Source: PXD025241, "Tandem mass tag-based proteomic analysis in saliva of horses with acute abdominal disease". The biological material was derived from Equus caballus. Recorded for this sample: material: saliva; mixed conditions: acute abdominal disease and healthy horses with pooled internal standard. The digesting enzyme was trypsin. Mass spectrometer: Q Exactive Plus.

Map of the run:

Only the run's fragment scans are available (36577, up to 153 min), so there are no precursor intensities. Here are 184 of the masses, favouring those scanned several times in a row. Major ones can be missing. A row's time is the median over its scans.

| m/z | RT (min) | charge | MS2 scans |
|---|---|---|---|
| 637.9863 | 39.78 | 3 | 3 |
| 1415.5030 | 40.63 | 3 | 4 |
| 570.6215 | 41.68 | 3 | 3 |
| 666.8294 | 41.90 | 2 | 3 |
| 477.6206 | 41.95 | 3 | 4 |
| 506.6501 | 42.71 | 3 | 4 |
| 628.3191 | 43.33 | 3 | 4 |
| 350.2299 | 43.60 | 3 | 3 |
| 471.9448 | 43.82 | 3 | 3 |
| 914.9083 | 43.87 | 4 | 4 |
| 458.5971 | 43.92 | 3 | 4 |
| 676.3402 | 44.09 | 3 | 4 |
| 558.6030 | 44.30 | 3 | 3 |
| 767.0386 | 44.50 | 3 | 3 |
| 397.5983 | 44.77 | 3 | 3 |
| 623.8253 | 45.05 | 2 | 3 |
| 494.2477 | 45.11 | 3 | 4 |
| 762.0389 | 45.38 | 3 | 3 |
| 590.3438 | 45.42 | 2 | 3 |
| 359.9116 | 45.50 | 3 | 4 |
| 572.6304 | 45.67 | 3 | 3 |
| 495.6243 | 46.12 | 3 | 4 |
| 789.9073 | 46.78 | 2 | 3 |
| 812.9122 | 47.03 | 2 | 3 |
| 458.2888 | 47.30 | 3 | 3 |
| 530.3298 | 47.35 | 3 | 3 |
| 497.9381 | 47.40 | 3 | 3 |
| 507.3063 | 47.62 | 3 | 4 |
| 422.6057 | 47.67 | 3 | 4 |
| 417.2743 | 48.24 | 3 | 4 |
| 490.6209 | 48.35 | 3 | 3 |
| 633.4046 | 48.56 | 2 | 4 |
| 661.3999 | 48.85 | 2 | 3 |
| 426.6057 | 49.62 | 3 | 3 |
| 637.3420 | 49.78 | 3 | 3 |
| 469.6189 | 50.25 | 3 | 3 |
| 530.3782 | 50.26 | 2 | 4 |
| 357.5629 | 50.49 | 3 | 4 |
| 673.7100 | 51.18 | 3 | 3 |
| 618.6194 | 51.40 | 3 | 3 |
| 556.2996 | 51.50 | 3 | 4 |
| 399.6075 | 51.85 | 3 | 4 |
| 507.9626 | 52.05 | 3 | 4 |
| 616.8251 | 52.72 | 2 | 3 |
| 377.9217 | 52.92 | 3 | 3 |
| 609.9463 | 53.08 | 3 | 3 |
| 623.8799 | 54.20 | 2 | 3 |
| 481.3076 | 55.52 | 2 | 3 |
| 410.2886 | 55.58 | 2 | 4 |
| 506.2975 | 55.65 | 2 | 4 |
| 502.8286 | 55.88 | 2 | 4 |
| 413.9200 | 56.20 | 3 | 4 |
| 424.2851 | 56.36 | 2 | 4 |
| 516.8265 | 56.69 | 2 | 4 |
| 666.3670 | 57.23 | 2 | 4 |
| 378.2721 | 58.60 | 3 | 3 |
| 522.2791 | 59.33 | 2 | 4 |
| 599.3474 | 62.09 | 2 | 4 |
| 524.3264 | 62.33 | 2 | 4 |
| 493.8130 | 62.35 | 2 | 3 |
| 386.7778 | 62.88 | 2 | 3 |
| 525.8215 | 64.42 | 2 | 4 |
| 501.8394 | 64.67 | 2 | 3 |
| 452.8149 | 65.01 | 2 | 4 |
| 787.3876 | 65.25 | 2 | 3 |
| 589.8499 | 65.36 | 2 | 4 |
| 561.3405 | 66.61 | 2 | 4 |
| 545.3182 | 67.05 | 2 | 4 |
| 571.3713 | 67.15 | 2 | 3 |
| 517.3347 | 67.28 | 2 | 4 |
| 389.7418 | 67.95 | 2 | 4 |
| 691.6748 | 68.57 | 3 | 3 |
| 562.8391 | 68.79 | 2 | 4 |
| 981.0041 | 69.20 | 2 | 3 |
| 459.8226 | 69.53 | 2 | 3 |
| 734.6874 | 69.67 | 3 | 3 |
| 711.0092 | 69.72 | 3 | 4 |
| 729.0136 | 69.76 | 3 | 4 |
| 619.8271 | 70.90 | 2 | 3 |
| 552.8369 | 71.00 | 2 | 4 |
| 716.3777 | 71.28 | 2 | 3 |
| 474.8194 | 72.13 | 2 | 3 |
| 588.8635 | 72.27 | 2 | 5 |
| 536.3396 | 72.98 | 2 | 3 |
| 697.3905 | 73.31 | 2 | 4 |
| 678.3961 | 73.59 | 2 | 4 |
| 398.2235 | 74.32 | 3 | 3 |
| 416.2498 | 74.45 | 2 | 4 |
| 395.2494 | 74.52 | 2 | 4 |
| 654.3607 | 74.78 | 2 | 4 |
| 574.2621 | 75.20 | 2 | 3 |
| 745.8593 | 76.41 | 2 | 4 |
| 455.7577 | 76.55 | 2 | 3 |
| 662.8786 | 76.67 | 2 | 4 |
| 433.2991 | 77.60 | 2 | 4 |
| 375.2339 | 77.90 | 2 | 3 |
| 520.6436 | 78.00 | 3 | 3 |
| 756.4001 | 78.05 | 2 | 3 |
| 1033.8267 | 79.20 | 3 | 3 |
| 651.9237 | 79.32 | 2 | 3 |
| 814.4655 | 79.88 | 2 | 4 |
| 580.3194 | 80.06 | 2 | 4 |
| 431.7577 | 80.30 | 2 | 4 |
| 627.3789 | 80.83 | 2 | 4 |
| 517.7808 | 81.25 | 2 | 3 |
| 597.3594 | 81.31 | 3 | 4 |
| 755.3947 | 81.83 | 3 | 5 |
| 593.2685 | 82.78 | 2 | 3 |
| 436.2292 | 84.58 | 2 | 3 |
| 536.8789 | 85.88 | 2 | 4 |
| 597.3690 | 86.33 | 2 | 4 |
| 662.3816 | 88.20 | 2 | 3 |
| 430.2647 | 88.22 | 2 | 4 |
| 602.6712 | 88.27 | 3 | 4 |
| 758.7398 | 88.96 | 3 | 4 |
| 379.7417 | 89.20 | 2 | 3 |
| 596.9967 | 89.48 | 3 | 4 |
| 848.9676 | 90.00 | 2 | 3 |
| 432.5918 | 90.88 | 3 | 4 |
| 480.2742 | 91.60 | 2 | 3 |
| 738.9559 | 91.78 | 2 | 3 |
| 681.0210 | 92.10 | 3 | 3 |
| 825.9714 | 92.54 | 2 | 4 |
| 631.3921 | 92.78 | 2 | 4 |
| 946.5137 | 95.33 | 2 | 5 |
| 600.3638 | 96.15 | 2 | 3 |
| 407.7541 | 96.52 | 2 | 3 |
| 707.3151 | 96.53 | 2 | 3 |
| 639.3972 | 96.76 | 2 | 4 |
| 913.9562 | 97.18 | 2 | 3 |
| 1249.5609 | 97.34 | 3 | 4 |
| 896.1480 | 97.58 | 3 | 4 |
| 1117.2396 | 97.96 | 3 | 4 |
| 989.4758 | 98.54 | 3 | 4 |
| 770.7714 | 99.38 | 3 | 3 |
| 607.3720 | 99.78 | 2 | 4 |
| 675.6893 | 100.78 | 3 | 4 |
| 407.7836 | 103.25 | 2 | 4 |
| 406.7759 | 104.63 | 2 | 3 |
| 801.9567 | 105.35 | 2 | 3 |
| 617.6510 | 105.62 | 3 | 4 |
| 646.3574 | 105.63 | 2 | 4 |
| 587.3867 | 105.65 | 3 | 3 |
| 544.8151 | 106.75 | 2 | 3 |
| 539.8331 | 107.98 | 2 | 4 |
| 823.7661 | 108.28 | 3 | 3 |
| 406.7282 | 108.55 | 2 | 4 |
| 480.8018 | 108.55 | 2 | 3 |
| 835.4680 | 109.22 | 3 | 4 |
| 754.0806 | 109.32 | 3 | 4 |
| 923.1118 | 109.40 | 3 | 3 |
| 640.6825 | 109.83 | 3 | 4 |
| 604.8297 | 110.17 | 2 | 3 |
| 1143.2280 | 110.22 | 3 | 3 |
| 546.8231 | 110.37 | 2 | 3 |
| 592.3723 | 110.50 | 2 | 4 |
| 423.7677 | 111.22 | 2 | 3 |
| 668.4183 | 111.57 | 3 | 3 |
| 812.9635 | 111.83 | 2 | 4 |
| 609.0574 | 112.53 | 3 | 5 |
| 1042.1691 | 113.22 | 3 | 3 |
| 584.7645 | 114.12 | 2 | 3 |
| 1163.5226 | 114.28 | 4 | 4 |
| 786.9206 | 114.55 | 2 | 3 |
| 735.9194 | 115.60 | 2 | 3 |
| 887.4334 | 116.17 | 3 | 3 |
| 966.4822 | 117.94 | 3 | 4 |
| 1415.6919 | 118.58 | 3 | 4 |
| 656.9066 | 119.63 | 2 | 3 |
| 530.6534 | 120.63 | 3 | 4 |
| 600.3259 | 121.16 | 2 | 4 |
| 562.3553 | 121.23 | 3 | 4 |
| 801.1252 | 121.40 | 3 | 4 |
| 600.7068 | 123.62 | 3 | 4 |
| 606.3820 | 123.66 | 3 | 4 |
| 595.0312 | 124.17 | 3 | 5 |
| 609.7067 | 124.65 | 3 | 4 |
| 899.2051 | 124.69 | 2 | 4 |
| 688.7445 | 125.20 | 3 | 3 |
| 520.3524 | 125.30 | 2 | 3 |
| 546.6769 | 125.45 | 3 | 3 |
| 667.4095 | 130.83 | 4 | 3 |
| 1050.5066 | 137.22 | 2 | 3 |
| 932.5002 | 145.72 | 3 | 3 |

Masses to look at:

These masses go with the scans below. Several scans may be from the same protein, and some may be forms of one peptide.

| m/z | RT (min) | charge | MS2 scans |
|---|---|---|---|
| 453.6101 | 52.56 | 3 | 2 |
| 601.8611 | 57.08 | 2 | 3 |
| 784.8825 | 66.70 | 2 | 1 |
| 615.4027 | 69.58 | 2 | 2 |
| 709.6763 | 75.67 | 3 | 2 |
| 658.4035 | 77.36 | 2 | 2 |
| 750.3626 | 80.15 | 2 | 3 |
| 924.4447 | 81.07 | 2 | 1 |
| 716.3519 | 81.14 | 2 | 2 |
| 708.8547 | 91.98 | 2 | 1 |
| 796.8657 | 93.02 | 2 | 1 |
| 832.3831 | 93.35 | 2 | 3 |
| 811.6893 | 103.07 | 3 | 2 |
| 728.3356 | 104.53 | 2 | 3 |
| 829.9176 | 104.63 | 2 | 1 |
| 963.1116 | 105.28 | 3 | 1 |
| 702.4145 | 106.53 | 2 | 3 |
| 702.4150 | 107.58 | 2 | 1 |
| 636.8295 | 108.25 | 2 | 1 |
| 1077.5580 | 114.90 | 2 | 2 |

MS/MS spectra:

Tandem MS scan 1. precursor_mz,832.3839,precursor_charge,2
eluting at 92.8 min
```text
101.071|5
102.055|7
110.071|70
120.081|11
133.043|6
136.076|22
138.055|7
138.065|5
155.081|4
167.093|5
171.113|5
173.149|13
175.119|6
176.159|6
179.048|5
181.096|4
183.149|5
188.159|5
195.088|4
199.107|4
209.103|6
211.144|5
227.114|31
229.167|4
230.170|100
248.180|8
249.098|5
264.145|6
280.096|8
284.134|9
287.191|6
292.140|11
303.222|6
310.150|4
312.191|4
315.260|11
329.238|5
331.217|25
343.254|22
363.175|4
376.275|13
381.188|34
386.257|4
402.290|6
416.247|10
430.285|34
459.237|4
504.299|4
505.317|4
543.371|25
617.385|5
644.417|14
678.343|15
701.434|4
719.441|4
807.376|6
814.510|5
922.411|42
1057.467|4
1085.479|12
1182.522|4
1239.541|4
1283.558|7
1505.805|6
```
Explained peaks:
m/z 230.170: tag ion
m/z 110.071: immonium H
m/z 922.411: b5+
m/z 381.188: y4+
m/z 227.114: y2+
m/z 136.076: immonium Y
m/z 678.343: b3+
m/z 1085.479: b6+
m/z 292.140: int PGH
m/z 120.081: immonium F
m/z 416.247: b1+
m/z 284.134: y3+
m/z 102.055: immonium E
m/z 1283.558: b8+
m/z 209.103: y2-H2O+
m/z 807.376: b4+
m/z 363.175: y4-H2O+
m/z 1182.522: b7+
Hits: {"(tmt)-WFDEDYPTPGHA": 0.99}
Source protein: Mucin 5AC, oligomeric mucus/gel-forming (A0A9L0SP35)

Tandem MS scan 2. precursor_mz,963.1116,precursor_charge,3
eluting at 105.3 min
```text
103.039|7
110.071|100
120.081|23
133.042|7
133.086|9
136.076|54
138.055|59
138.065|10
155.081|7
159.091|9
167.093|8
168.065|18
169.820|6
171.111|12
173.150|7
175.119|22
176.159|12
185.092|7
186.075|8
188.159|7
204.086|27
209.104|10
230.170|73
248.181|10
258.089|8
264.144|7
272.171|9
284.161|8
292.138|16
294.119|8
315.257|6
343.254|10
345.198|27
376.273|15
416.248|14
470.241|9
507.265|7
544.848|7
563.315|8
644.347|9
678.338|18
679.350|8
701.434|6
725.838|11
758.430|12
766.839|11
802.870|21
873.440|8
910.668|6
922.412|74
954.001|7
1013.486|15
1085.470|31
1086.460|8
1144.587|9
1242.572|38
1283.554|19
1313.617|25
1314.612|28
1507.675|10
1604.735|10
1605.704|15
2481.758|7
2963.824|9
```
Compared with scan 1, this peptide measures about 1223.56 Da heavier. The peaks in common include that scan's b1+, b3+, b5+, b6+ and b8+. Shifted by that mass: scan 1's y3+ to 1507.675 (y14+ here), y4+ to 1604.735 (y15+ here).
Explained peaks:
m/z 110.071: immonium H
m/z 922.412: b5+
m/z 230.170: tag ion
m/z 136.076: immonium Y
m/z 1242.572: y11+
m/z 1085.470: b6+
m/z 1314.612: y12+ isotope
m/z 1313.617: y12+
m/z 120.081: immonium F
m/z 175.119: y1+
m/z 802.870: y15++
m/z 1283.554: b8+
m/z 678.338: b3+
m/z 292.138: int PGH
m/z 1013.486: y8+
m/z 416.248: b1+
m/z 725.838: y13++
m/z 1604.735: y15+
m/z 209.104: int HA
m/z 1507.675: y14+
m/z 159.091: immonium W
m/z 563.315: b2+
m/z 155.081: int PG
m/z 507.265: y8++
Hits: {"(tmt)-WFDEDYPTPGHAGGDFETYANIR": 0.99}
Source protein: Mucin 5AC, oligomeric mucus/gel-forming (A0A9L0SP35)

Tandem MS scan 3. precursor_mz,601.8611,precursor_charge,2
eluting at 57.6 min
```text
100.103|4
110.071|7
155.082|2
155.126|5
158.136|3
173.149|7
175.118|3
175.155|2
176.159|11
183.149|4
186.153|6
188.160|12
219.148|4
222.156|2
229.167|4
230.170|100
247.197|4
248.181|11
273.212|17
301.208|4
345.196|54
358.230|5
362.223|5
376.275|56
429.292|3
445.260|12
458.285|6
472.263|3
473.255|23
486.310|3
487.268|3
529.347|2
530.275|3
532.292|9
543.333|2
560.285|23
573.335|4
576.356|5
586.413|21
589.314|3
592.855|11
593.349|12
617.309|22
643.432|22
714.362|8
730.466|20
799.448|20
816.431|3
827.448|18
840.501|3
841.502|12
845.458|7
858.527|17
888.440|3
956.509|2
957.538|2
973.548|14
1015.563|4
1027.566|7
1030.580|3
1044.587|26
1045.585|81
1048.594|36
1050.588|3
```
Explained peaks:
m/z 230.170: tag ion
m/z 376.275: y1+
m/z 345.196: b1+
m/z 473.255: b2+
m/z 560.285: b3+
m/z 617.309: b4+
m/z 643.432: y4+
m/z 586.413: y3+
m/z 730.466: y5+
m/z 799.448: a6+
m/z 827.448: b6+
m/z 858.527: y6+
m/z 593.349: p-NH3++
m/z 445.260: a2+
m/z 841.502: y6-NH3+
m/z 592.855: p-H2O++
m/z 532.292: a3+
m/z 714.362: b5+
m/z 589.314: a4+
m/z 155.082: int GP
Hits: {"(tmt)-DQSGPIK(tmt)": 0.99}
Source protein: Mucin 5AC, oligomeric mucus/gel-forming (A0A9L0SP35)

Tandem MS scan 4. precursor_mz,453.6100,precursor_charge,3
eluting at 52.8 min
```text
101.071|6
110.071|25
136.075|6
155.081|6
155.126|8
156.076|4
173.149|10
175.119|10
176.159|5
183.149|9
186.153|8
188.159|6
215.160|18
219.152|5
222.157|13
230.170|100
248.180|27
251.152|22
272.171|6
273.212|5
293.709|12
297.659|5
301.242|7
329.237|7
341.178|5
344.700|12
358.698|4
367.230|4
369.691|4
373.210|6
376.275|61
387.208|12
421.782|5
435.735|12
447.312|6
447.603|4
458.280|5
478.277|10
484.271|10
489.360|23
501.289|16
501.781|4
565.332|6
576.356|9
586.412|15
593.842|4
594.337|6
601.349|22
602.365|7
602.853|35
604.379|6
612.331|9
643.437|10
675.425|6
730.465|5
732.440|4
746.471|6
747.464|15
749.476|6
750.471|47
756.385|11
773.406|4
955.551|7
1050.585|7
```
Against scan 3, this peptide measures about 156.10 Da heavier. The peaks in common include that scan's y1+, y3+, y4+ and y5+. Moved by the same mass: scan 3's b4+ to 773.406 (b5+ here).
Explained peaks:
m/z 230.170: tag ion
m/z 376.275: y1+
m/z 489.360: y2+
m/z 251.152: b2++
m/z 586.412: y3+
m/z 293.709: y3++
m/z 435.735: b6++
m/z 387.208: b5++
m/z 756.385: b5-NH3+
m/z 484.271: b2-NH3+
m/z 478.277: y7-H2O++
m/z 643.437: y4+
m/z 612.331: b3-NH3+
m/z 101.071: immonium Q
m/z 730.465: y5+
m/z 358.698: b4++
m/z 447.603: p-H2O+++
m/z 773.406: b5+
Hits: {"(tmt)-RDQSGPIK(tmt)": 0.99}
Source protein: Mucin 5AC, oligomeric mucus/gel-forming (A0A9L0SP35)

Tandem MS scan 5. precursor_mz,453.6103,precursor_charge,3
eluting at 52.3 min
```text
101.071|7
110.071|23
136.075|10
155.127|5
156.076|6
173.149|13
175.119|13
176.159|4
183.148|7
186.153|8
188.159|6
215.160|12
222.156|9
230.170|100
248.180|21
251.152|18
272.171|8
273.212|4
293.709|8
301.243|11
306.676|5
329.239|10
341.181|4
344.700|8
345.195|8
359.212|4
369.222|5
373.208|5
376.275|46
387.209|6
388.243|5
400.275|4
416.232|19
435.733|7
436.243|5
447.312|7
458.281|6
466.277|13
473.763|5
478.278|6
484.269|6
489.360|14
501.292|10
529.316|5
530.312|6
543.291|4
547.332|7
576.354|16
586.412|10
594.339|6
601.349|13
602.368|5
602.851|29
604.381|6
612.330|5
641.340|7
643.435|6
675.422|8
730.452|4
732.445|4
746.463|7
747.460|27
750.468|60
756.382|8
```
The same precursor as scan 4. The peaks in common include that scan's b2++, b5++, b6++, y1+, y2+, y3+, y3++ and y4+.
Explained peaks:
m/z 230.170: tag ion
m/z 376.275: y1+
m/z 251.152: b2++
m/z 489.360: y2+
m/z 586.412: y3+
m/z 501.292: b2+
m/z 756.382: b5-NH3+
m/z 293.709: y3++
m/z 435.733: b6++
m/z 101.071: immonium Q
m/z 484.269: b2-NH3+
m/z 478.278: y7-H2O++
m/z 643.435: y4+
m/z 387.209: b5++
m/z 612.330: b3-NH3+
Hits: {"(tmt)-RDQSGPIK(tmt)": 0.99}
Source protein: Mucin 5AC, oligomeric mucus/gel-forming (A0A9L0SP35)

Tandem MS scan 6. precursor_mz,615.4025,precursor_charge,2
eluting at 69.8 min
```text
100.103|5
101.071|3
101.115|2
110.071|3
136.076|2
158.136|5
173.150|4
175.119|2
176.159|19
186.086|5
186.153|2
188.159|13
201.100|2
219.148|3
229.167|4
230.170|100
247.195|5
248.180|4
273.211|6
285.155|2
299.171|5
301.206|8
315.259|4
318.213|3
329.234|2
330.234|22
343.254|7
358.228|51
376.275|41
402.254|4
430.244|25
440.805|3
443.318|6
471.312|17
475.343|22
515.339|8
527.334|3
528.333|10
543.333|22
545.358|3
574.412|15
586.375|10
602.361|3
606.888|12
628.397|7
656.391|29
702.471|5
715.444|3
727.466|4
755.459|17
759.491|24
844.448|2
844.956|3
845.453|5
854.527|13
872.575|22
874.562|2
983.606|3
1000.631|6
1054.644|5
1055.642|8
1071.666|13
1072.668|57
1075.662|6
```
Explained peaks:
m/z 230.170: tag ion
m/z 358.228: b1+
m/z 376.275: y1+
m/z 656.391: b4+
m/z 759.491: y5+
m/z 330.234: a1+
m/z 872.575: y6+
m/z 475.343: y2+
m/z 755.459: b5+
m/z 471.312: b2+
m/z 574.412: y3+
m/z 854.527: b6+
m/z 606.888: p-NH3++
m/z 528.333: b3+
m/z 628.397: a4+
m/z 443.318: a2+
m/z 299.171: int LGQ
m/z 186.086: int GQ
m/z 702.471: y4+
m/z 727.466: a5+
m/z 101.071: immonium Q
m/z 285.155: int GQV
Hits: {"(tmt)-QLGQVVK(tmt)": 0.99}
Source protein: Mucin 5AC, oligomeric mucus/gel-forming (A0A9L0SP35)

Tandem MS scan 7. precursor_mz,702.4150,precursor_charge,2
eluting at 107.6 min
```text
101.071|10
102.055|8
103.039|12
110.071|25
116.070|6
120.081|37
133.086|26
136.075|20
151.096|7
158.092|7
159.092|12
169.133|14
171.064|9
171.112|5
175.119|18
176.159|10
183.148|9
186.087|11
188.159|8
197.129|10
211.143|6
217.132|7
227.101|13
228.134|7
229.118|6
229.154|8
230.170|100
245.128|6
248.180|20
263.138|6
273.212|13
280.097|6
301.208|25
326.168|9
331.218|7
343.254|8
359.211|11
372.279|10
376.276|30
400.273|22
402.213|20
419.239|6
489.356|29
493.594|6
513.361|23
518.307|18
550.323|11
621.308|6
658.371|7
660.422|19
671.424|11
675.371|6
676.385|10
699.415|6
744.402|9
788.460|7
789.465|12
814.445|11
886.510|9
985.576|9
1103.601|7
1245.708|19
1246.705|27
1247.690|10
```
Explained peaks:
m/z 230.170: tag ion
m/z 120.081: immonium F
m/z 301.208: b1+
m/z 513.361: b3+
m/z 400.273: b2+
m/z 402.213: y3-NH3+
m/z 660.422: b4+
m/z 518.307: y4+
m/z 175.119: y1+
m/z 273.212: a1+
m/z 372.279: a2+
m/z 744.402: y6+
m/z 886.510: b6+
m/z 985.576: b7+
m/z 326.168: int PEV
m/z 102.055: immonium E
m/z 158.092: y1-NH3+
m/z 419.239: y3+
Hits: {"(tmt)-AVLFPEVPFR": 0.99}
Source protein: Mucin 5AC, oligomeric mucus/gel-forming (A0A9L0SP35)

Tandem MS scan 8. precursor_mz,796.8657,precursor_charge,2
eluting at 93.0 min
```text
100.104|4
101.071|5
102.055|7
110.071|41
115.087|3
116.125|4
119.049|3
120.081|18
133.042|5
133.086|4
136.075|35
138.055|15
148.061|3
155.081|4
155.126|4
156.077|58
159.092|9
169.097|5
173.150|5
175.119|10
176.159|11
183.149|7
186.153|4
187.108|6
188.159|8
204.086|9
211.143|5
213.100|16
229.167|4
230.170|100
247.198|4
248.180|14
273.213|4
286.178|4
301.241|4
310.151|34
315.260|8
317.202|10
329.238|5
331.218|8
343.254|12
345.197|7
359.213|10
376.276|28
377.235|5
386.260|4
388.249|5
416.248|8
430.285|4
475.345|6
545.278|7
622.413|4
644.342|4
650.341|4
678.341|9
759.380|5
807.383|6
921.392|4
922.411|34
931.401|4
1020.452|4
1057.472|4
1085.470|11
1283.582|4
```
Relative to scan 1, the neutral mass is about 71.04 Da lighter. Shared peaks include that scan's b1+, b3+, b4+, b5+, b6+ and b8+. Moved by the same mass: that scan's y2+ to 156.077 (y1+ here), y3+ to 213.100 (y2+ here), y4+ to 310.151 (y3+ here).
Explained peaks:
m/z 230.170: tag ion
m/z 156.077: y1+
m/z 110.071: immonium H
m/z 136.075: immonium Y
m/z 310.151: y3+
m/z 922.411: b5+
m/z 120.081: immonium F
m/z 213.100: y2+
m/z 1085.470: b6+
m/z 159.092: immonium W
m/z 678.341: b3+
m/z 416.248: b1+
m/z 102.055: immonium E
m/z 807.383: b4+
m/z 388.249: a1+
m/z 650.341: a3+
m/z 155.081: int PG
m/z 1283.582: b8+
Hits: {"(tmt)-WFDEDYPTPGH": 0.99}
Source protein: Mucin 5AC, oligomeric mucus/gel-forming (A0A9L0SP35)

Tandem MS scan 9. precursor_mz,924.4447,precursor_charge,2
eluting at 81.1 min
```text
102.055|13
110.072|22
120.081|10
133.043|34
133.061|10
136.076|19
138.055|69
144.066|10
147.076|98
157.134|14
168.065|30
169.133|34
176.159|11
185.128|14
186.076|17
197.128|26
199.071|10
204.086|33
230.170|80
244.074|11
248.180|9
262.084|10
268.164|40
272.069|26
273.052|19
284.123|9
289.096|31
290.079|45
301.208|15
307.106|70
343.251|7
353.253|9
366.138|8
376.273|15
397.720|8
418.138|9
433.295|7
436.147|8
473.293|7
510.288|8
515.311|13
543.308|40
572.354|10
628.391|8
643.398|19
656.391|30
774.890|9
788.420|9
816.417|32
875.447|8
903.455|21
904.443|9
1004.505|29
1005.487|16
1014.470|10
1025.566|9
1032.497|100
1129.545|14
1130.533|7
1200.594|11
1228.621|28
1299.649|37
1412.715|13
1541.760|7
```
Explained peaks:
m/z 1032.497: b8+
m/z 147.076: y1+
m/z 230.170: tag ion
m/z 307.106: y2+
m/z 290.079: y2-NH3+
m/z 543.308: b4+
m/z 268.164: int PVA
m/z 1299.649: b11+
m/z 169.133: int PV-CO
m/z 133.043: immonium C(cam)
m/z 816.417: b6+
m/z 289.096: y2-H2O+
m/z 656.391: b5+
m/z 1004.505: a8+
m/z 1228.621: b10+
m/z 197.128: int PV
m/z 903.455: b7+
m/z 301.208: b1+
m/z 1129.545: b9+
m/z 157.134: int AI-CO
m/z 185.128: int AI
m/z 1412.715: b12+
m/z 515.311: a4+
m/z 102.055: immonium E
m/z 1014.470: b8-H2O+
m/z 418.138: y3-H2O+
m/z 510.288: int PVAIE
m/z 436.147: y3+
m/z 1541.760: b13+
Hits: {"(tmt)-AGGQLC(cam)SEPVAIEC(cam)Q": 0.99}
Source protein: Mucin 5AC, oligomeric mucus/gel-forming (A0A9L0SP35)

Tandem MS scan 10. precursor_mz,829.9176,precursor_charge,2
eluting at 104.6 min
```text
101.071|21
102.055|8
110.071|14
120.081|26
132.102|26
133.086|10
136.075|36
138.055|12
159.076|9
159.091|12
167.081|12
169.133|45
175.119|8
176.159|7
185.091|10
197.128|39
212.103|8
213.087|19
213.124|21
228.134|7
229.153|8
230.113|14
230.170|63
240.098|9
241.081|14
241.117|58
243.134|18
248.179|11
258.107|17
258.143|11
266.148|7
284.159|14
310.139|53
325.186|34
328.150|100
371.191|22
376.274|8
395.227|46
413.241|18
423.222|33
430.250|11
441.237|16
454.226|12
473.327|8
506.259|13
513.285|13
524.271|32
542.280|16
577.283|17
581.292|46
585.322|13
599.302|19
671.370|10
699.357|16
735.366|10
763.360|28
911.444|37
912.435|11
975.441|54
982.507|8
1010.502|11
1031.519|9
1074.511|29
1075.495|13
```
Explained peaks:
m/z 230.170: tag ion
m/z 975.441: b6+
m/z 911.444: b6-CH4SO+
m/z 1074.511: b7+
m/z 763.360: b4+
m/z 132.102: y1+
m/z 371.191: y3-H2O+
m/z 101.071: immonium Q
m/z 243.134: y2-H2O+
m/z 577.283: b3+
m/z 585.322: y5+
m/z 513.285: b3-CH4SO+
m/z 159.091: immonium W
m/z 430.250: b2+
m/z 735.366: a4+
m/z 102.055: immonium E
Hits: {"(tmt)-AEM(ox)WPDVPVQEL": 0.99}
Source protein: Mucin 5AC, oligomeric mucus/gel-forming (A0A9L0SP35)

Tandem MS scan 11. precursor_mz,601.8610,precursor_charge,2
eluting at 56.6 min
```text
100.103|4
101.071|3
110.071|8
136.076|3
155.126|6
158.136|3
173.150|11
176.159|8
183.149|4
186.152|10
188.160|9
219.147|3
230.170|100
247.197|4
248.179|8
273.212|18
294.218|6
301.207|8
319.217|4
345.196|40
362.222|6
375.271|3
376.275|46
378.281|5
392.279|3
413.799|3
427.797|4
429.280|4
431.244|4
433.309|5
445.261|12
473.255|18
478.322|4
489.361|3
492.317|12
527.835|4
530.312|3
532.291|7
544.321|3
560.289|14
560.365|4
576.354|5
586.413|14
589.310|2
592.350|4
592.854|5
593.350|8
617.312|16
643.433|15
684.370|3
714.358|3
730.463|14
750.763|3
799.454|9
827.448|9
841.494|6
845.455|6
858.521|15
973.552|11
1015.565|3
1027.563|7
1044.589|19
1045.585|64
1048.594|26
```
The same precursor as scan 3. Recurring here: that scan's b4+, b5+, b6+, y1+, y3+, y4+, y5+ and y6+.
Explained peaks:
m/z 230.170: tag ion
m/z 376.275: y1+
m/z 345.196: b1+
m/z 473.255: b2+
m/z 617.312: b4+
m/z 858.521: y6+
m/z 643.433: y4+
m/z 586.413: y3+
m/z 730.463: y5+
m/z 560.289: b3+
m/z 445.261: a2+
m/z 799.454: a6+
m/z 827.448: b6+
m/z 593.350: p-NH3++
m/z 532.291: a3+
m/z 841.494: y6-NH3+
m/z 592.854: p-H2O++
m/z 714.358: b5+
m/z 101.071: immonium Q
m/z 489.361: y2+
m/z 589.310: a4+
Hits: {"(tmt)-DQSGPIK(tmt)": 0.85, "other": 0.15}
Source protein: Mucin 5AC, oligomeric mucus/gel-forming (A0A9L0SP35)

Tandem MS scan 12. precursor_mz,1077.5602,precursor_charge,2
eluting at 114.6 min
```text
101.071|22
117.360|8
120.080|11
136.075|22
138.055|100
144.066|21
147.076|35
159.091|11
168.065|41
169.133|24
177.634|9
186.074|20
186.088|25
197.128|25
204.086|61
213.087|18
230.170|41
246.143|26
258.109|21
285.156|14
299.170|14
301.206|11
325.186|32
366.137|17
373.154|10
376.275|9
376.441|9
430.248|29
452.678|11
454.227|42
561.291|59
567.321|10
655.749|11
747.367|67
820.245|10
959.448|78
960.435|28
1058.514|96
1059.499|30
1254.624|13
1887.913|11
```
Explained peaks:
m/z 1058.514: b7+
m/z 959.448: b6+
m/z 747.367: b4+
m/z 561.291: b3+
m/z 454.227: int PVQE
m/z 230.170: tag ion
m/z 147.076: y1+
m/z 325.186: int PVQ
m/z 430.248: b2+
m/z 246.143: y2+
m/z 101.071: immonium Q
m/z 285.156: int GQV
m/z 299.170: int LGQ
m/z 1254.624: b9+
m/z 301.206: b1+
m/z 159.091: immonium W
Hits: {"(tmt)-AEMWPDVPVQELGQVVQ": 0.99}
Source protein: Mucin 5AC, oligomeric mucus/gel-forming (A0A9L0SP35)

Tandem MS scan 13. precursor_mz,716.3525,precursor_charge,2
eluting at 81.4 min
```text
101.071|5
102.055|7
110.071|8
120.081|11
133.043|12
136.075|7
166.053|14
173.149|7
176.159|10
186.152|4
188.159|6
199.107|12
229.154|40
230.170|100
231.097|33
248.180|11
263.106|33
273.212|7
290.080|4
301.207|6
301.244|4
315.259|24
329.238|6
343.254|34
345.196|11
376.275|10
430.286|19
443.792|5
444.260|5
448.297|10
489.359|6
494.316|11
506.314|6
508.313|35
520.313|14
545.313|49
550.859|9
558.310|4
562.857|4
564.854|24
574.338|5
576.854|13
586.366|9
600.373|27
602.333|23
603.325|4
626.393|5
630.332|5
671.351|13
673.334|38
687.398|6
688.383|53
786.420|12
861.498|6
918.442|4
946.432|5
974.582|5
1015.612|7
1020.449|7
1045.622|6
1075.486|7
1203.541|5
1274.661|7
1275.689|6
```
Explained peaks:
m/z 230.170: tag ion
m/z 229.154: y2+
m/z 673.334: b5+
m/z 133.043: immonium C(cam)
m/z 786.420: b6+
m/z 102.055: immonium E
m/z 273.212: a1+
m/z 1075.486: b8+
m/z 301.207: b1+
m/z 1203.541: b9+
m/z 946.432: b7+
m/z 101.071: immonium Q
m/z 558.310: b4+
Hits: {"(tmt)-AAGEDIC(cam)EQPL": 0.85, "other": 0.15}
Source protein: Mucin 5AC, oligomeric mucus/gel-forming (A0A9L0SP35)

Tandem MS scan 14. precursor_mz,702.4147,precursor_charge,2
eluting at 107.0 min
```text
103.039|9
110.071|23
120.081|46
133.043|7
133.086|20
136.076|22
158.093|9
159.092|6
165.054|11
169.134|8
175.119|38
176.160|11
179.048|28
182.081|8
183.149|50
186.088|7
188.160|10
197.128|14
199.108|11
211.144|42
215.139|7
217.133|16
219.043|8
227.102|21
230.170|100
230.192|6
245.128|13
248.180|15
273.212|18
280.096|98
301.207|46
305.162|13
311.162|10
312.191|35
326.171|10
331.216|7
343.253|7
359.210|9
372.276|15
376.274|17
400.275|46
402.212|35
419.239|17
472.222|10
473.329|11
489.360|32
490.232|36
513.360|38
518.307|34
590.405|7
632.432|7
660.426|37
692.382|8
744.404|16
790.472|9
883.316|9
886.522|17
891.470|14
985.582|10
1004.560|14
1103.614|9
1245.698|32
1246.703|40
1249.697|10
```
Same precursor as scan 7. Shared peaks include that scan's b3+, b4+, b6+, b7+, y1+, y3+, y4+ and y6+.
Explained peaks:
m/z 230.170: tag ion
m/z 301.207: b1+
m/z 120.081: immonium F
m/z 400.275: b2+
m/z 175.119: y1+
m/z 513.360: b3+
m/z 660.426: b4+
m/z 402.212: y3-NH3+
m/z 518.307: y4+
m/z 273.212: a1+
m/z 419.239: y3+
m/z 886.522: b6+
m/z 744.404: y6+
m/z 372.276: a2+
m/z 891.470: y7+
m/z 1004.560: y8+
m/z 305.162: y2-NH3+
m/z 326.171: int PEV
m/z 985.582: b7+
m/z 1103.614: y9+
m/z 158.093: y1-NH3+
m/z 632.432: a4+
Hits: {"(tmt)-AVLFPEVPFR": 0.99}
Source protein: Mucin 5AC, oligomeric mucus/gel-forming (A0A9L0SP35)

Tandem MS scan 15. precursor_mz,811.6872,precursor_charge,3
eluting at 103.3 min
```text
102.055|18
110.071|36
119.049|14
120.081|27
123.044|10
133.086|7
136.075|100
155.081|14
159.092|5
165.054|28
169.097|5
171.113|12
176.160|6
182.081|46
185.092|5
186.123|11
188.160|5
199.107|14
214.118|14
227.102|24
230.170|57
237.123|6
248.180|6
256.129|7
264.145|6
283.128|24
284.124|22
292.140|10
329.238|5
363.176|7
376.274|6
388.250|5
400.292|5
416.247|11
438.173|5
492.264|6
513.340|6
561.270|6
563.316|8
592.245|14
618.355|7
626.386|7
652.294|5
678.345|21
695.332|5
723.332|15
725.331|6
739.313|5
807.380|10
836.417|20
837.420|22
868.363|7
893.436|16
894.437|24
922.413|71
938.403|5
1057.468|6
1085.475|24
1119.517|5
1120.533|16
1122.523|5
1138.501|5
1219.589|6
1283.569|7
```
Against scan 2, this peptide measures about 454.27 Da lighter. The peaks in common include scan 2's b1+, b2+, b3+, b5+, b6+ and b8+.
Explained peaks:
m/z 136.075: immonium Y
m/z 922.413: b5+
m/z 230.170: tag ion
m/z 182.081: y1+
m/z 110.071: immonium H
m/z 120.081: immonium F
m/z 283.128: y2+
m/z 1085.475: b6+
m/z 678.345: b3+
m/z 102.055: immonium E
m/z 155.081: int PG
m/z 199.107: int PT
m/z 171.113: int PT-CO
m/z 416.247: b1+
m/z 807.380: b4+
m/z 292.140: int PGH
m/z 563.316: b2+
m/z 363.176: int PGHA
m/z 1283.569: b8+
m/z 256.129: int TPG
m/z 388.250: a1+
m/z 159.092: immonium W
Hits: {"(tmt)-WFDEDYPTPGHAGGDFETY": 0.99}
Source protein: Mucin 5AC, oligomeric mucus/gel-forming (A0A9L0SP35)

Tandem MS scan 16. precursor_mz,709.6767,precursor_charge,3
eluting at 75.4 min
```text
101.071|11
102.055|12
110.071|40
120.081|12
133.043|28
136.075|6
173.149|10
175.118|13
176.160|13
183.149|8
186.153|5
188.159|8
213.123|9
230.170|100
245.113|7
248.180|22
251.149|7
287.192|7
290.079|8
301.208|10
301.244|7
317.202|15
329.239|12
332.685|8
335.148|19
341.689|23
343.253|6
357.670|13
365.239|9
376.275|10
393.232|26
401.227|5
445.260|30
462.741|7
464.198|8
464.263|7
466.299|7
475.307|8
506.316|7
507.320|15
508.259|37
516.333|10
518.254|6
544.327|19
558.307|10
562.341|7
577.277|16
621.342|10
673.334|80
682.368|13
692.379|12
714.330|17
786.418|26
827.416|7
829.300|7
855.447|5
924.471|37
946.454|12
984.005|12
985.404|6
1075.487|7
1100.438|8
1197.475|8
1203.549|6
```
Relative to scan 13, the neutral mass is about 695.32 Da heavier. Shared peaks include that scan's b1+, b4+, b5+, b6+, b7+, b8+ and b9+. Shifted by that mass: that scan's y2+ to 924.471 (y7+ here).
Explained peaks:
m/z 230.170: tag ion
m/z 673.334: b5+
m/z 110.071: immonium H
m/z 924.471: y7+
m/z 133.043: immonium C(cam)
m/z 786.418: b6+
m/z 335.148: y2+
m/z 714.330: y5+
m/z 577.277: y4+
m/z 357.670: y5++
m/z 175.118: y1+
m/z 102.055: immonium E
m/z 946.454: b7+
m/z 101.071: immonium Q
m/z 558.307: b4+
m/z 301.208: b1+
m/z 462.741: y7++
m/z 1075.487: b8+
m/z 827.416: y6+
m/z 518.254: y8-NH3++
m/z 1203.549: b9+
Hits: {"(tmt)-AAGEDIC(cam)EQPLHLEC(cam)R": 0.99}
Source protein: Mucin 5AC, oligomeric mucus/gel-forming (A0A9L0SP35)

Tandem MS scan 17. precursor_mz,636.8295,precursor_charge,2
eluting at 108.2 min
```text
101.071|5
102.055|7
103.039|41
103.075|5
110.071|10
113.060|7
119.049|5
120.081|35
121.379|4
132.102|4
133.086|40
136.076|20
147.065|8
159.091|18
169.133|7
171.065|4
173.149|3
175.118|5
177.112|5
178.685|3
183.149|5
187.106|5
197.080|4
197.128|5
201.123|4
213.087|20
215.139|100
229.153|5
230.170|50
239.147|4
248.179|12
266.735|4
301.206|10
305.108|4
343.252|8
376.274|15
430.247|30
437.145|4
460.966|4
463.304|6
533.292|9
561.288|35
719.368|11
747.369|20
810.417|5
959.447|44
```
Compared with scan 12, this peptide measures about 881.46 Da lighter. Shared peaks include that scan's b1+, b2+, b3+, b4+ and b6+.
Explained peaks:
m/z 215.139: y2+
m/z 230.170: tag ion
m/z 959.447: b6+
m/z 561.288: b3+
m/z 430.247: b2+
m/z 747.369: b4+
m/z 213.087: int PD
m/z 159.091: immonium W
m/z 719.368: a4+
m/z 301.206: b1+
m/z 533.292: a3+
m/z 102.055: immonium E
m/z 197.128: y2-H2O+
Hits: {"(tmt)-AEMWPDVPV": 0.99}
Source protein: Mucin 5AC, oligomeric mucus/gel-forming (A0A9L0SP35)

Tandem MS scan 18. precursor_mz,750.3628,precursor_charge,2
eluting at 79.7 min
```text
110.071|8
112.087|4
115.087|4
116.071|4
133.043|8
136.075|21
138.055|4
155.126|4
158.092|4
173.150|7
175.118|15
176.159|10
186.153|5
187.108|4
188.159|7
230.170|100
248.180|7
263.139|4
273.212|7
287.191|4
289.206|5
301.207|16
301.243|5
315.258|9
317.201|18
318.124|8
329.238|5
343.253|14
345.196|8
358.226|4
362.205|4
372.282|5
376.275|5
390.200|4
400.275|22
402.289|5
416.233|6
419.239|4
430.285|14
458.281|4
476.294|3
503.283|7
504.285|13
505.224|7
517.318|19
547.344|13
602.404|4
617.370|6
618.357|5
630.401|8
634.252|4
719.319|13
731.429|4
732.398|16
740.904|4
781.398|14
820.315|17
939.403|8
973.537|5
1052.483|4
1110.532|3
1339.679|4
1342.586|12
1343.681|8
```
Explained peaks:
m/z 230.170: tag ion
m/z 136.075: immonium Y
m/z 175.118: y1+
m/z 781.398: y6+
m/z 719.319: b4+
m/z 939.403: b6+
m/z 133.043: immonium C(cam)
m/z 318.124: y2-NH3+
m/z 505.224: b2+
m/z 1052.483: b7+
m/z 362.205: a1+
m/z 390.200: b1+
m/z 158.092: y1-NH3+
m/z 112.087: immonium R-NH3
Hits: {"(tmt)-C(cam)DVDYGLIC(cam)R": 0.99}
Source protein: Mucin 5AC, oligomeric mucus/gel-forming (A0A9L0SP35)

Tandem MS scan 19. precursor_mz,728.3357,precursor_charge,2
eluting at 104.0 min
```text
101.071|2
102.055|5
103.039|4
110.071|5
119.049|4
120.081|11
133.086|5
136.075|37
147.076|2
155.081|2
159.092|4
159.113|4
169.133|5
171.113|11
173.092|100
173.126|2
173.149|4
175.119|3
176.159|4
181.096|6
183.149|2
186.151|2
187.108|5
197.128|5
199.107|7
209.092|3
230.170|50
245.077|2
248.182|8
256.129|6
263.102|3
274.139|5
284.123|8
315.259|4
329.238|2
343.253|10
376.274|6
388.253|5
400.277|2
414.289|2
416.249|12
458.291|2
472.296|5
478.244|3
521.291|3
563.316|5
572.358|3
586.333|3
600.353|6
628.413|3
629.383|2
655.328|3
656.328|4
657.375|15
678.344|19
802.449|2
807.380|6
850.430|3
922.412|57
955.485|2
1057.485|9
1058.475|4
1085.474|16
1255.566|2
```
Compared with scan 8, the neutral mass is about 137.06 Da lighter. Recurring here: that scan's b1+, b3+, b4+, b5+ and b6+. Shifted by that mass: scan 8's y3+ to 173.092 (y2+ here).
Explained peaks:
m/z 173.092: y2+
m/z 922.412: b5+
m/z 230.170: tag ion
m/z 136.075: immonium Y
m/z 678.344: b3+
m/z 1085.474: b6+
m/z 416.249: b1+
m/z 171.113: int PT-CO
m/z 120.081: immonium F
m/z 1057.485: a6+
m/z 199.107: int PT
m/z 181.096: int PT-H2O
m/z 807.380: b4+
m/z 256.129: y3-H2O+
m/z 563.316: b2+
m/z 388.253: a1+
m/z 102.055: immonium E
m/z 274.139: y3+
m/z 159.092: immonium W
m/z 263.102: int FD
m/z 155.081: y2-H2O+
m/z 245.077: int DE
Hits: {"(tmt)-WFDEDYPTPG": 0.99}
Source protein: Mucin 5AC, oligomeric mucus/gel-forming (A0A9L0SP35)

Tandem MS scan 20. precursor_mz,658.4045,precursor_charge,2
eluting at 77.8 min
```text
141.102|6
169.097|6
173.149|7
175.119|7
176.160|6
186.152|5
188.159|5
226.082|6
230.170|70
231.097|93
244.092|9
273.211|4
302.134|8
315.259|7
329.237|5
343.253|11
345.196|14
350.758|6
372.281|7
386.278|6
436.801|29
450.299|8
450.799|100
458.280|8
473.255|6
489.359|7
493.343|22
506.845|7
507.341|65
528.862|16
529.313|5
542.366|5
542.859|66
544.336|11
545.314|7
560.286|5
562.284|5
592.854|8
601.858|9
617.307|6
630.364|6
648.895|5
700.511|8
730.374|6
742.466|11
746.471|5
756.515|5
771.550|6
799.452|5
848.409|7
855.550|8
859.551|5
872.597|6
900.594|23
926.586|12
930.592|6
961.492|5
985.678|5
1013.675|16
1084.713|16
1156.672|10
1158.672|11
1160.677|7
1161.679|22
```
Relative to scan 3, the neutral mass is about 113.09 Da heavier. The peaks in common include that scan's b1+, b2+, b3+ and b4+. Shifted by that mass: scan 3's y1+ to 489.359 (y2+ here), y4+ to 756.515 (y5+ here).
Explained peaks:
m/z 230.170: tag ion
m/z 345.196: b1+
m/z 592.854: b7++
m/z 489.359: y2+
m/z 617.307: b4+
m/z 473.255: b2+
m/z 756.515: y5+
m/z 560.286: b3+
Hits: {"(tmt)-DQSGPIK(tmt)L": 0.80, "other": 0.20}
Source protein: Mucin 5AC, oligomeric mucus/gel-forming (A0A9L0SP35), if the peptide is right

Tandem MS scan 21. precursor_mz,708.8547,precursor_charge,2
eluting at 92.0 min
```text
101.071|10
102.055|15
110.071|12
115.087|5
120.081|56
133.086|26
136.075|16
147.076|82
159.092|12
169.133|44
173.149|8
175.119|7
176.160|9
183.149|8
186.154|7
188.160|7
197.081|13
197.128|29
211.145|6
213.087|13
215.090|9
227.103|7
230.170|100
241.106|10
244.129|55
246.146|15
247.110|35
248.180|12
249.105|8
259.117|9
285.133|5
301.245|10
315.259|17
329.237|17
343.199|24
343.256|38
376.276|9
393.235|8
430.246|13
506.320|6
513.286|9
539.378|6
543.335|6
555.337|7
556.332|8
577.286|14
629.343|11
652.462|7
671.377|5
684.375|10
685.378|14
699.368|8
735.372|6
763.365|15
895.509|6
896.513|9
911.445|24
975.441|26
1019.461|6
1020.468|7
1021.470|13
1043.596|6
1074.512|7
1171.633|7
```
Compared with scan 10, the neutral mass is about 242.13 Da lighter. Recurring here: scan 10's b2+, b3+, b4+, b6+ and b7+. Shifted by that mass: scan 10's y5+ to 343.199 (y3+ here).
Explained peaks:
m/z 230.170: tag ion
m/z 147.076: y1+
m/z 975.441: b6+
m/z 911.445: b6-CH4SO+
m/z 343.199: y3+
m/z 763.365: b4+
m/z 246.146: y2+
m/z 102.055: immonium E
m/z 577.286: b3+
m/z 430.246: b2+
m/z 159.092: immonium W
m/z 101.071: immonium Q
m/z 513.286: b3-CH4SO+
m/z 699.368: b4-CH4SO+
m/z 1074.512: b7+
m/z 735.372: a4+
Hits: {"(tmt)-AEM(ox)WPDVPVQ": 0.99}
Source protein: Mucin 5AC, oligomeric mucus/gel-forming (A0A9L0SP35)

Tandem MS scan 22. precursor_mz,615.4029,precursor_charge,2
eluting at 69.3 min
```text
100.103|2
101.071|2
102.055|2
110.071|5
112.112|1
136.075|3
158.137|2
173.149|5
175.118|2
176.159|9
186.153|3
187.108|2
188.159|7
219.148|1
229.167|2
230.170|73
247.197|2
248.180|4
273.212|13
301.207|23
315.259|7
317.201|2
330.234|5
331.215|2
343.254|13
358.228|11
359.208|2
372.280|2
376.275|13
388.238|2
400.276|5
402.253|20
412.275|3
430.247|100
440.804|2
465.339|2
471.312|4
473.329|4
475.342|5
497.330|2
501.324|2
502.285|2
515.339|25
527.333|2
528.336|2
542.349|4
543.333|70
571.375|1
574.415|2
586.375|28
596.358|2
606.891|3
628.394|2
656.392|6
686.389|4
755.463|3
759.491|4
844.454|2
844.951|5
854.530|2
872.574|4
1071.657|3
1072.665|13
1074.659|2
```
Same precursor as scan 6. Recurring here: that scan's b4+, b5+, b6+, y1+, y2+, y3+, y5+ and y6+.
Explained peaks:
m/z 230.170: tag ion
m/z 376.275: y1+
m/z 358.228: b1+
m/z 656.392: b4+
m/z 475.342: y2+
m/z 330.234: a1+
m/z 471.312: b2+
m/z 759.491: y5+
m/z 872.574: y6+
m/z 755.463: b5+
m/z 606.891: p-NH3++
m/z 574.415: y3+
m/z 854.530: b6+
m/z 528.336: b3+
m/z 101.071: immonium Q
m/z 628.394: a4+
Hits: {"(tmt)-QLGQVVK(tmt)": 0.70, "other": 0.30}
Source protein: Mucin 5AC, oligomeric mucus/gel-forming (A0A9L0SP35), if the peptide is right

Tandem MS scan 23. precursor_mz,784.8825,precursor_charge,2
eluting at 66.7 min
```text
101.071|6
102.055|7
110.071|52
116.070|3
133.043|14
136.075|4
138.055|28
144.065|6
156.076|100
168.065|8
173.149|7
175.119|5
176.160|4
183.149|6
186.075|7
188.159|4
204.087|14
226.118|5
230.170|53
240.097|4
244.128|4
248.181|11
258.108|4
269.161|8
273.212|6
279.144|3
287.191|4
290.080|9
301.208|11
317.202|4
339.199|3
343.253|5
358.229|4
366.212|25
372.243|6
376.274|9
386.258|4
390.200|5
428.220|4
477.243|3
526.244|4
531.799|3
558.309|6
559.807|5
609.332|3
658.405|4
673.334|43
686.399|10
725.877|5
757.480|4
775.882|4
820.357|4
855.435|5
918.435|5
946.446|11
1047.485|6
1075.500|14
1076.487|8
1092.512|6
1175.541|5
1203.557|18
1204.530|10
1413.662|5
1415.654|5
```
Against scan 13, the neutral mass is about 137.06 Da heavier. The peaks in common include scan 13's b1+, b4+, b5+, b7+, b8+ and b9+. Shifted by that mass: scan 13's y2+ to 366.212 (y3+ here).
Explained peaks:
m/z 156.076: y1+
m/z 230.170: tag ion
m/z 110.071: immonium H
m/z 673.334: b5+
m/z 366.212: y3+
m/z 1203.557: b9+
m/z 1075.500: b8+
m/z 133.043: immonium C(cam)
m/z 301.208: b1+
m/z 946.446: b7+
m/z 290.080: int C(cam)E
m/z 269.161: y2+
m/z 102.055: immonium E
m/z 558.309: b4+
m/z 372.243: b2+
m/z 101.071: immonium Q
m/z 273.212: a1+
m/z 1413.662: b11+
m/z 226.118: int QP
m/z 775.882: p-H2O++
m/z 240.097: int EQ-H2O
m/z 258.108: int EQ
m/z 477.243: y4-NH3+
Hits: {"(tmt)-AAGEDIC(cam)EQPLH": 0.99}
Source protein: Mucin 5AC, oligomeric mucus/gel-forming (A0A9L0SP35)

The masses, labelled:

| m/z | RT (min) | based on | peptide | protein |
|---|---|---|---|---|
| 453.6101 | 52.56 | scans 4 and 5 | (tmt)-RDQSGPIK(tmt) | Mucin 5AC, oligomeric mucus/gel-forming (A0A9L0SP35) |
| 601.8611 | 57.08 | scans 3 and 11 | (tmt)-DQSGPIK(tmt) | Mucin 5AC, oligomeric mucus/gel-forming (A0A9L0SP35) |
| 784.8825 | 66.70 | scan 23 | (tmt)-AAGEDIC(cam)EQPLH | Mucin 5AC, oligomeric mucus/gel-forming (A0A9L0SP35) |
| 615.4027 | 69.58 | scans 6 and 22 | (tmt)-QLGQVVK(tmt) | Mucin 5AC, oligomeric mucus/gel-forming (A0A9L0SP35) |
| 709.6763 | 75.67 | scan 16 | (tmt)-AAGEDIC(cam)EQPLHLEC(cam)R | Mucin 5AC, oligomeric mucus/gel-forming (A0A9L0SP35) |
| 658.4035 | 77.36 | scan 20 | (tmt)-DQSGPIK(tmt)L (uncertain) | Mucin 5AC, oligomeric mucus/gel-forming (A0A9L0SP35), if the peptide is right |
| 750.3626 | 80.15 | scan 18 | (tmt)-C(cam)DVDYGLIC(cam)R | Mucin 5AC, oligomeric mucus/gel-forming (A0A9L0SP35) |
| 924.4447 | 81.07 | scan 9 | (tmt)-AGGQLC(cam)SEPVAIEC(cam)Q | Mucin 5AC, oligomeric mucus/gel-forming (A0A9L0SP35) |
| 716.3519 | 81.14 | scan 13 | (tmt)-AAGEDIC(cam)EQPL | Mucin 5AC, oligomeric mucus/gel-forming (A0A9L0SP35) |
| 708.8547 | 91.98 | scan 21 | (tmt)-AEM(ox)WPDVPVQ | Mucin 5AC, oligomeric mucus/gel-forming (A0A9L0SP35) |
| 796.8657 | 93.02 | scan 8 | (tmt)-WFDEDYPTPGH | Mucin 5AC, oligomeric mucus/gel-forming (A0A9L0SP35) |
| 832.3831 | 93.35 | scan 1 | (tmt)-WFDEDYPTPGHA | Mucin 5AC, oligomeric mucus/gel-forming (A0A9L0SP35) |
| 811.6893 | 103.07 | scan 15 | (tmt)-WFDEDYPTPGHAGGDFETY | Mucin 5AC, oligomeric mucus/gel-forming (A0A9L0SP35) |
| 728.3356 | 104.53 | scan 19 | (tmt)-WFDEDYPTPG | Mucin 5AC, oligomeric mucus/gel-forming (A0A9L0SP35) |
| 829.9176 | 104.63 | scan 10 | (tmt)-AEM(ox)WPDVPVQEL | Mucin 5AC, oligomeric mucus/gel-forming (A0A9L0SP35) |
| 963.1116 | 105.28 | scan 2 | (tmt)-WFDEDYPTPGHAGGDFETYANIR | Mucin 5AC, oligomeric mucus/gel-forming (A0A9L0SP35) |
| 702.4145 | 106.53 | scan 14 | (tmt)-AVLFPEVPFR | Mucin 5AC, oligomeric mucus/gel-forming (A0A9L0SP35) |
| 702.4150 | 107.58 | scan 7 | (tmt)-AVLFPEVPFR | Mucin 5AC, oligomeric mucus/gel-forming (A0A9L0SP35) |
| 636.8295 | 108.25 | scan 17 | (tmt)-AEMWPDVPV | Mucin 5AC, oligomeric mucus/gel-forming (A0A9L0SP35) |
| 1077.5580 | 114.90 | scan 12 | (tmt)-AEMWPDVPVQELGQVVQ | Mucin 5AC, oligomeric mucus/gel-forming (A0A9L0SP35) |

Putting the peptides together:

- Scans 1, 2, 3, 4, 5, 6, 7, 8, 9, 10, 11, 12, 13, 14, 15, 16, 17, 18, 19, 21 and 23: 18 peptides of Mucin 5AC, oligomeric mucus/gel-forming (A0A9L0SP35). These scans cover residues 303-358, 370-377 and 477-518 of its 1516 residues. Scans 20 and 22 may belong here too.